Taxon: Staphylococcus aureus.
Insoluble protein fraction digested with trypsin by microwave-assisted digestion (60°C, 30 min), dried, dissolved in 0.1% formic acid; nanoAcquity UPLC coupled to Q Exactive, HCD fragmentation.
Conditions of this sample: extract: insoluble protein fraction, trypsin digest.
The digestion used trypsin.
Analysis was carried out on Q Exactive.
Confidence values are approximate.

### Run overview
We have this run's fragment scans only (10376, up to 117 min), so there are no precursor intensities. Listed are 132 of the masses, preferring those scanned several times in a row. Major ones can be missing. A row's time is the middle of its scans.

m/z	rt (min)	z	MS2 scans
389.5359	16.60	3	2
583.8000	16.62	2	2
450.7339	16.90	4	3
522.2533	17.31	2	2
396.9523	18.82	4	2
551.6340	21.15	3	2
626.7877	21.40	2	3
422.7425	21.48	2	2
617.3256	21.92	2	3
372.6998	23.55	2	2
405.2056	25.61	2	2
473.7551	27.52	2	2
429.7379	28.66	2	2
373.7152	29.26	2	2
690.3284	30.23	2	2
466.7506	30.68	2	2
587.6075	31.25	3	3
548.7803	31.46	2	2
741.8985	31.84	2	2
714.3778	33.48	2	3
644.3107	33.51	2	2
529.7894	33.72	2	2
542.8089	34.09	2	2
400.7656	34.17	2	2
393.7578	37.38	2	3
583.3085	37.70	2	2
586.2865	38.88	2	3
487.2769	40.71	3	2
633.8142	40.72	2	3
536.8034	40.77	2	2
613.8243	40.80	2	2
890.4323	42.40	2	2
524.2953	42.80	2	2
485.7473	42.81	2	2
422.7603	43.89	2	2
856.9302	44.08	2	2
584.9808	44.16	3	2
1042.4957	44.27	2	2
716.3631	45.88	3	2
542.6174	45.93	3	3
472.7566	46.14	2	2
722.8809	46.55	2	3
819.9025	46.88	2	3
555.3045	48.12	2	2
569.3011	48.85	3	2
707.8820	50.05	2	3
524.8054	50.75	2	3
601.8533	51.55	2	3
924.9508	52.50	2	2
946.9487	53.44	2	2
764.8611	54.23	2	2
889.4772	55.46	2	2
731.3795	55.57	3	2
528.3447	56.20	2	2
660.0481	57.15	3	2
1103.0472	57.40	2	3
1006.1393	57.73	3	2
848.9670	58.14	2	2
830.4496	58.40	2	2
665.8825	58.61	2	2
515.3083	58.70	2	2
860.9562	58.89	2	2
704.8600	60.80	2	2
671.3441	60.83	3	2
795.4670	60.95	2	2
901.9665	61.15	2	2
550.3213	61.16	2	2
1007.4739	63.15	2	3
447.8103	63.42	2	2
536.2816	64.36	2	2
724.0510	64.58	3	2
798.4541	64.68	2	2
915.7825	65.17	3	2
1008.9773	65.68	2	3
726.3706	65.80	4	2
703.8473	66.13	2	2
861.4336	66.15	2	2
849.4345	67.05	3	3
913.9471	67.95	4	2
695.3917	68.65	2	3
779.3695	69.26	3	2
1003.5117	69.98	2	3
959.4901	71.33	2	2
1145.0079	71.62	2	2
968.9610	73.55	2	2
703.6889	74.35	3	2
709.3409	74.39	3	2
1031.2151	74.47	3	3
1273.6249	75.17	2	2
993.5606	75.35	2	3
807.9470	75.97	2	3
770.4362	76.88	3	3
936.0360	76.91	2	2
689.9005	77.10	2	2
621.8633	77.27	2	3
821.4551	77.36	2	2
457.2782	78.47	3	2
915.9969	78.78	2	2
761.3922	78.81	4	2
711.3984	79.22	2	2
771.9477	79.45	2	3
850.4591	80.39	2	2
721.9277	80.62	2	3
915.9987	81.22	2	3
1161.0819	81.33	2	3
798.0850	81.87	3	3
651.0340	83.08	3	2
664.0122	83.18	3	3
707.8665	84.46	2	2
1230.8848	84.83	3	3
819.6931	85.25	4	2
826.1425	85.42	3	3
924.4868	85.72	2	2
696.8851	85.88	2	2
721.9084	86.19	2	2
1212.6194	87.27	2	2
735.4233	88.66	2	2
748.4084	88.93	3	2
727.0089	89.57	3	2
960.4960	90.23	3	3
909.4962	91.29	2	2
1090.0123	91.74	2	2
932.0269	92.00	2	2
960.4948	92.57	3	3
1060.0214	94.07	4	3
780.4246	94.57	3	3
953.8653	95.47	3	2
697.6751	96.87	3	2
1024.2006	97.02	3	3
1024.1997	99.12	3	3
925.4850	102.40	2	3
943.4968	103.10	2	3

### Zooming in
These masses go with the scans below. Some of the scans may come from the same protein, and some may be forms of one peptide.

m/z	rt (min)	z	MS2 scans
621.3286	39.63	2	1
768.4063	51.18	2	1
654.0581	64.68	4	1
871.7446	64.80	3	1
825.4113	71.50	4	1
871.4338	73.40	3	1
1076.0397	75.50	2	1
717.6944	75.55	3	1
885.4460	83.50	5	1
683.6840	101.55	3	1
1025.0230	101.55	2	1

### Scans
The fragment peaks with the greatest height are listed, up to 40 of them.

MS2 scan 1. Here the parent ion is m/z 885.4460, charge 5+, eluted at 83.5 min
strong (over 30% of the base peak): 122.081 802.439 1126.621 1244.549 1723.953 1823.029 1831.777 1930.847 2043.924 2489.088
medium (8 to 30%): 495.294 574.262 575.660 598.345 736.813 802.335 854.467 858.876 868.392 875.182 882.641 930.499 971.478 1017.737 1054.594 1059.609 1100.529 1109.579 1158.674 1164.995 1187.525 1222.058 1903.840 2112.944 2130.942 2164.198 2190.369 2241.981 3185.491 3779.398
Labelled peaks: 802.439 (y8) | 930.499 (y9 +Q) | 1126.621 (y11 +PV) | 1723.953 (y16) | 1823.029 (y17 +V) | 2164.198 (y21) | 574.262 (b5) | 736.813 (b12^2) | 802.335 (b13^2 +M) | 858.876 (b14^2 +I) | 1831.777 (b15 +D) | 1930.847 (b16 +V) | 2043.924 (b17 +I) | 2130.942 (b18 +S) | 1187.525 (b21^2 +EGG) | 1244.549 (b22^2 +N) | 2112.944 (b18-18) | 2241.981 (b19-18) | 598.345 (internal-PHIHL)
Best hit: FTTSHPWDFTDHMIDVISEGGNIVPHIHLPVQSGNNAVLK (prob. 90%)

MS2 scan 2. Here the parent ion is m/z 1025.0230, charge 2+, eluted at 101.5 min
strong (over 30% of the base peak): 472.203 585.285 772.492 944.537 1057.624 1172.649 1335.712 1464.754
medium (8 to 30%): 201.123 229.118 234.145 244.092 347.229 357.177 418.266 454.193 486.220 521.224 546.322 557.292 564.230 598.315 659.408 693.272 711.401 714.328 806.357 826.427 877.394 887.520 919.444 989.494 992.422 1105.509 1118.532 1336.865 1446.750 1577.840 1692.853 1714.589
Labelled peaks: 234.145 (y2 +SK) | 347.229 (y3 +I) | 418.266 (y4 +A) | 546.322 (y5 +Q) | 659.408 (y6 +L) | 772.492 (y7 +L) | 887.520 (y8 +D) | 944.537 (y9 +G) | 1057.624 (y10 +L) | 1172.649 (y11 +D) | 1335.712 (y12 +Y) | 1464.754 (y13 +E) | 1577.840 (y14 +I) | 1692.853 (y15 +D) | 229.118 (b2 +DL) | 357.177 (b3 +Q) | 472.203 (b4 +D) | 585.285 (b5 +I) | 714.328 (b6 +E) | 877.394 (b7 +Y) | 992.422 (b8 +D) | 1105.509 (b9 +L) | 1446.750 (y13-18) | 454.193 (b4-18) | 201.123 (a2) | 557.292 (a5) | 244.092 (internal-QD) | 486.220 (internal-QDIE) | 521.224 (internal-DIEY)
Best hit: DLQDIEYDLGDLLQAISK (prob. 99%)

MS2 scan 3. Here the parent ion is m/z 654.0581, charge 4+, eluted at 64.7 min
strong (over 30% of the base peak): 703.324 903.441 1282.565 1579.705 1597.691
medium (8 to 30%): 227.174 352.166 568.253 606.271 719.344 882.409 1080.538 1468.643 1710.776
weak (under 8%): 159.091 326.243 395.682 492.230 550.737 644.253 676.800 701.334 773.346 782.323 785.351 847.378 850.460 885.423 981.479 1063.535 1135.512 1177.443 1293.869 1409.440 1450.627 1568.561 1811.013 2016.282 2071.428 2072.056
Labelled peaks: 492.230 (y4) | 606.271 (y5 +N) | 703.324 (y6 +P) | 352.166 (y6^2) | 395.682 (y7^2 +S) | 903.441 (y8 +L) | 1135.512 (b11) | 568.253 (b11^2) | 1282.565 (b12 +F) | 1468.643 (b13 +W) | 1597.691 (b14 +E) | 1710.776 (b15 +I) | 885.423 (y8-18) | 1450.627 (b13-18) | 847.378 (b15-17^2) | 227.174 (internal-IL) | 159.091 (immonium W)
Best hit: NNGGGHFNHSLFWEILSPNSEEK (prob. 90%)

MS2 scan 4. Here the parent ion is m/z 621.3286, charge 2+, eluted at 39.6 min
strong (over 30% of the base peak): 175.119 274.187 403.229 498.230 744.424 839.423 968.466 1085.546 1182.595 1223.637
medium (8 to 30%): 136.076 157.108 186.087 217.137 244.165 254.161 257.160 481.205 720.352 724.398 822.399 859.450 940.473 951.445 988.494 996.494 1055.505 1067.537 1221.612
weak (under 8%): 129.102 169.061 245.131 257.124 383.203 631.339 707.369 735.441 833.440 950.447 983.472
Labelled peaks: 175.119 (y1 +R) | 274.187 (y2 +V) | 403.229 (y3 +E) | 631.339 (y5 +ID) | 744.424 (y6 +I) | 859.450 (y7 +D) | 988.494 (y8 +E) | 1085.546 (y9 +P) | 254.161 (b2 +RP) | 383.203 (b3 +E) | 498.230 (b4 +D) | 724.398 (b6 +II) | 839.423 (b7 +D) | 968.466 (b8 +E) | 1067.537 (b9 +V) | 157.108 (y1-18) | 257.160 (y2-17) | 481.205 (b4-17) | 707.369 (b6-17) | 822.399 (b7-17) | 950.447 (b8-18) | 951.445 (b8-17) | 940.473 (a8)
Best hit: RPEDIIDEVR (prob. 99%)

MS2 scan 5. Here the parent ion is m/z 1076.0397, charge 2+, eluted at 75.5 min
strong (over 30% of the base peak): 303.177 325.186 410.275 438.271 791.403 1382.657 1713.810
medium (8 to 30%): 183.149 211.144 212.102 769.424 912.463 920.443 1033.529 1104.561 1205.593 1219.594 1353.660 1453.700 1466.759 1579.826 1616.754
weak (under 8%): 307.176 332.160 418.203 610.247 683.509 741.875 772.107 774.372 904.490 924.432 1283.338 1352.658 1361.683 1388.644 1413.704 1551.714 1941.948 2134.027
Labelled peaks: 303.177 (y2 +QR) | 418.203 (y3 +D) | 791.403 (y6 +PYI) | 920.443 (y7 +E) | 1033.529 (y8 +L) | 1104.561 (y9 +A) | 1219.594 (y10 +D) | 1382.657 (y11 +Y) | 1453.700 (y12 +A) | 1616.754 (y13 +Y) | 1713.810 (y14 +P) | 211.144 (b2 +LP) | 325.186 (b3 +N) | 438.271 (b4 +L) | 769.424 (b7 +PYA) | 774.372 (y6-17) | 307.176 (b3-18) | 183.149 (a2) | 410.275 (a4) | 212.102 (internal-PN) | 332.160 (internal-PYA) | 610.247 (internal-PYAYD)
Best hit: LPNLPYAYDALEPYIDQR (prob. 99%)

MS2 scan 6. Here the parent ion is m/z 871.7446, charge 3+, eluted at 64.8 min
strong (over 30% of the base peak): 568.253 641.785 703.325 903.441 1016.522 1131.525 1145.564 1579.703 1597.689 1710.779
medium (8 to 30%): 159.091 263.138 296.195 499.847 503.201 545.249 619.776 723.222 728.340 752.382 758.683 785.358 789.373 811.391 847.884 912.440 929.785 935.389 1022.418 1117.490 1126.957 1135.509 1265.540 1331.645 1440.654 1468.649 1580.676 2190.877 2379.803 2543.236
The same neutral mass as scan 3, in a different charge state and at about the same time. Shared peaks include that scan's b11, b11^2, b13, b14, b15, y6 and y8.
Labelled peaks: 703.325 (y6) | 903.441 (y8 +LS) | 1016.522 (y9 +I) | 1145.564 (y10 +E) | 1331.645 (y11 +W) | 935.389 (b9) | 1022.418 (b10 +S) | 1135.509 (b11 +L) | 568.253 (b11^2) | 641.785 (b12^2 +F) | 1468.649 (b13 +W) | 1597.689 (b14 +E) | 1710.779 (b15 +I) | 912.440 (b16^2 +L) | 503.201 (b10-17^2) | 1117.490 (b11-18) | 1265.540 (b12-17) | 1579.703 (b14-18) | 1580.676 (b14-17) | 1440.654 (a13) | 159.091 (immonium W)
Best hit: NNGGGHFNHSLFWEILSPNSEEK (prob. 90%)

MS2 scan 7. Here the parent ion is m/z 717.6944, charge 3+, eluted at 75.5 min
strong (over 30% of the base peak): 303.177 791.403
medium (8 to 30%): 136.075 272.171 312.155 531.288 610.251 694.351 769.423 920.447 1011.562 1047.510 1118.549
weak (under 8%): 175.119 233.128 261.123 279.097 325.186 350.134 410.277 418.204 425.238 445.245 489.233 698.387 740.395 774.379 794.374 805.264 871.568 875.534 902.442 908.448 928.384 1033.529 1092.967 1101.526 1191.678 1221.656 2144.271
The same neutral mass as scan 5, in a different charge state and at about the same time. The peaks in common include that scan's b3, b7, y2, y3, y6, y7 and y8.
Labelled peaks: 175.119 (y1 +R) | 303.177 (y2 +Q) | 418.204 (y3 +D) | 531.288 (y4 +I) | 694.351 (y5 +Y) | 791.403 (y6 +P) | 920.447 (y7 +E) | 1033.529 (y8 +L) | 325.186 (b3 +LPN) | 698.387 (b6 +LPY) | 769.423 (b7 +A) | 1047.510 (b9 +YD) | 1118.549 (b10 +A) | 774.379 (y6-17) | 902.442 (y7-18) | 1101.526 (b10-17) | 233.128 (internal-PY-28) | 261.123 (internal-PY) | 279.097 (internal-YD) | 350.134 (internal-AYD) | 445.245 (internal-LPYA) | 489.233 (internal-PYID) | 610.251 (internal-PYAYD) | 136.075 (immonium Y)
Best hit: LPNLPYAYDALEPYIDQR (prob. 99%)

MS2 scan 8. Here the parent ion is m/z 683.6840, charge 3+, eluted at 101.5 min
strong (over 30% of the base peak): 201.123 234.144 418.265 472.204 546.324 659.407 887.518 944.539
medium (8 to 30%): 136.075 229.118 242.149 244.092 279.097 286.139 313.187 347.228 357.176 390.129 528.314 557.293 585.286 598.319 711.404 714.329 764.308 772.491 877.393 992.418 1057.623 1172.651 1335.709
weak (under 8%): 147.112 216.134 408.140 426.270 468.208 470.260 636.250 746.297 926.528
Same neutral mass as scan 2, in a different charge state and at about the same time. Shared peaks include that scan's y5, y6, y7, y8, y9, y10, y11 and y12.
Labelled peaks: 147.112 (y1 +K) | 234.144 (y2 +S) | 347.228 (y3 +I) | 418.265 (y4 +A) | 546.324 (y5 +Q) | 659.407 (y6 +L) | 772.491 (y7 +L) | 887.518 (y8 +D) | 944.539 (y9 +G) | 1057.623 (y10 +L) | 1172.651 (y11 +D) | 1335.709 (y12 +Y) | 229.118 (b2 +DL) | 357.176 (b3 +Q) | 472.204 (b4 +D) | 585.286 (b5 +I) | 714.329 (b6 +E) | 877.393 (b7 +Y) | 992.418 (b8 +D) | 216.134 (y2-18) | 528.314 (y5-18) | 926.528 (y9-18) | 201.123 (a2) | 557.293 (a5) | 242.149 (internal-LQ) | 244.092 (internal-QD) | 279.097 (internal-YD) | 286.139 (internal-DLG) | 313.187 (internal-LQA) | 390.129 (internal-EYD-18) | 408.140 (internal-EYD) | 426.270 (internal-LLQA) | 470.260 (internal-LQDI) | 136.075 (immonium Y)
Best hit: DLQDIEYDLGDLLQAISK (prob. 99%)

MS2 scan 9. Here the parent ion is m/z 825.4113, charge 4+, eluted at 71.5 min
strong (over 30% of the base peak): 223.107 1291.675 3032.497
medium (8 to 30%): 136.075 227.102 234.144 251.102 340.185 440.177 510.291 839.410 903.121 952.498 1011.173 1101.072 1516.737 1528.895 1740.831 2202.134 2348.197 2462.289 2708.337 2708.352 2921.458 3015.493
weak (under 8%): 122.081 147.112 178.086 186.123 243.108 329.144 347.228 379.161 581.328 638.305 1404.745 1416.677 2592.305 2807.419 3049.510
Labelled peaks: 147.112 (y1 +K) | 234.144 (y2 +S) | 347.228 (y3 +L) | 510.291 (y4 +Y) | 581.328 (y5 +A) | 839.410 (y7 +EE) | 952.498 (y8 +L) | 1291.675 (y11 +PEI) | 1404.745 (y12 +L) | 1101.072 (y19^2) | 2348.197 (y20 +F) | 2592.305 (y22 +MI) | 903.121 (y23^3 +D) | 251.102 (b2 +SY) | 379.161 (b3 +Q) | 223.107 (a2) | 227.102 (internal-PE) | 243.108 (internal-QN) | 329.144 (internal-NVD) | 340.185 (internal-LPE) | 136.075 (immonium Y)
Best hit: SYQNVDMIFGTHNIHHLPEILEEAYLSK (prob. 99%)

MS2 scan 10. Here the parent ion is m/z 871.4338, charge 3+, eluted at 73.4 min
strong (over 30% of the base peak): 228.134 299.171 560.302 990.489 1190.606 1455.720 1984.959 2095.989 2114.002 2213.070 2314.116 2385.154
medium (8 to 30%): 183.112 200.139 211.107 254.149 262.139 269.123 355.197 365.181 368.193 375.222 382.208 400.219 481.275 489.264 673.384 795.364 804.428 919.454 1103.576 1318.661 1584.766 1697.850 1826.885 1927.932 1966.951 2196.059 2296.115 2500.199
Labelled peaks: 262.139 (y2 +DK) | 375.222 (y3 +L) | 489.264 (y4 +N) | 560.302 (y5 +A) | 673.384 (y6 +I) | 804.428 (y7 +M) | 919.454 (y8 +D) | 990.489 (y9 +A) | 1103.576 (y10 +L) | 1190.606 (y11 +S) | 1318.661 (y12 +Q) | 1455.720 (y13 +H) | 1584.766 (y14 +E) | 1697.850 (y15 +L) | 1826.885 (y16 +E) | 1927.932 (y17 +T) | 1984.959 (y18 +G) | 2114.002 (y19 +E) | 2213.070 (y20 +V) | 2314.116 (y21 +T) | 2385.154 (y22 +A) | 228.134 (b2 +LN) | 299.171 (b3 +A) | 400.219 (b4 +T) | 1966.951 (y18-18) | 2095.989 (y19-18) | 2196.059 (y20-17) | 2296.115 (y21-18) | 211.107 (b2-17) | 382.208 (b4-18) | 481.275 (b5-18) | 200.139 (a2)
Best hit: LNATVEGTELEHQSLADMIANLDK (prob. 99%)

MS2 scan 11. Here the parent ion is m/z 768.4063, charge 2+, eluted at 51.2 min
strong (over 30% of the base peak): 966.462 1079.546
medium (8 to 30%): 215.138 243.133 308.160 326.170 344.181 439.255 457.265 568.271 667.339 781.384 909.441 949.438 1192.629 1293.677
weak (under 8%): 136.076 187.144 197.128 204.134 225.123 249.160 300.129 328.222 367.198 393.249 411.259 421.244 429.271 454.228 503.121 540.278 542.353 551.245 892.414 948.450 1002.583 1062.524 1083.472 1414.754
Labelled peaks: 204.134 (y2 +GK) | 367.198 (y3 +Y) | 454.228 (y4 +S) | 568.271 (y5 +N) | 667.339 (y6 +V) | 781.384 (y7 +N) | 909.441 (y8 +Q) | 966.462 (y9 +G) | 1079.546 (y10 +L) | 540.278 (y10^2) | 1192.629 (y11 +L) | 1293.677 (y12 +T) | 243.133 (b2 +EI) | 344.181 (b3 +T) | 457.265 (b4 +L) | 551.245 (y5-17) | 892.414 (y8-17) | 948.450 (y9-18) | 949.438 (y9-17) | 1062.524 (y10-17) | 225.123 (b2-18) | 326.170 (b3-18) | 439.255 (b4-18) | 215.138 (a2) | 429.271 (a4) | 300.129 (internal-GQN) | 328.222 (internal-ITL) | 136.076 (immonium Y)
Best hit: EITLLGQNVNSYGK (prob. 99%)

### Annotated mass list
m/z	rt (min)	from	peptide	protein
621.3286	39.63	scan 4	RPEDIIDEVR	miaB
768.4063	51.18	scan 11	EITLLGQNVNSYGK	miaB
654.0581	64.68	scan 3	NNGGGHFNHSLFWEILSPNSEEK	sodM
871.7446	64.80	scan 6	NNGGGHFNHSLFWEILSPNSEEK	sodM
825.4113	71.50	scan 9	SYQNVDMIFGTHNIHHLPEILEEAYLSK	miaB
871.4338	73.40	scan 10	LNATVEGTELEHQSLADMIANLDK	sodM
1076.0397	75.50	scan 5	LPNLPYAYDALEPYIDQR	sodM
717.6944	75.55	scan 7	LPNLPYAYDALEPYIDQR	sodM
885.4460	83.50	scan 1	FTTSHPWDFTDHMIDVISEGGNIVPHIHLPVQSGNNAVLK	miaB
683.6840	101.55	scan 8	DLQDIEYDLGDLLQAISK	miaB
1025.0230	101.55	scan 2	DLQDIEYDLGDLLQAISK	miaB

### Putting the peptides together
- Scans 1, 2, 4, 8, 9 and 11: 5 peptides of tRNA-2-methylthio-N(6)-dimethylallyladenosine synthase (miaB, Q99UI1). These scans cover residues 161-188, 243-252, 261-292 and 300-339 of its 514 residues.
- Scans 3, 5, 6, 7 and 10: 3 peptides of Superoxide dismutase [Mn/Fe] 2 (sodM, P66830). These scans cover residues 5-22, 39-62 and 73-95 of its 199 residues.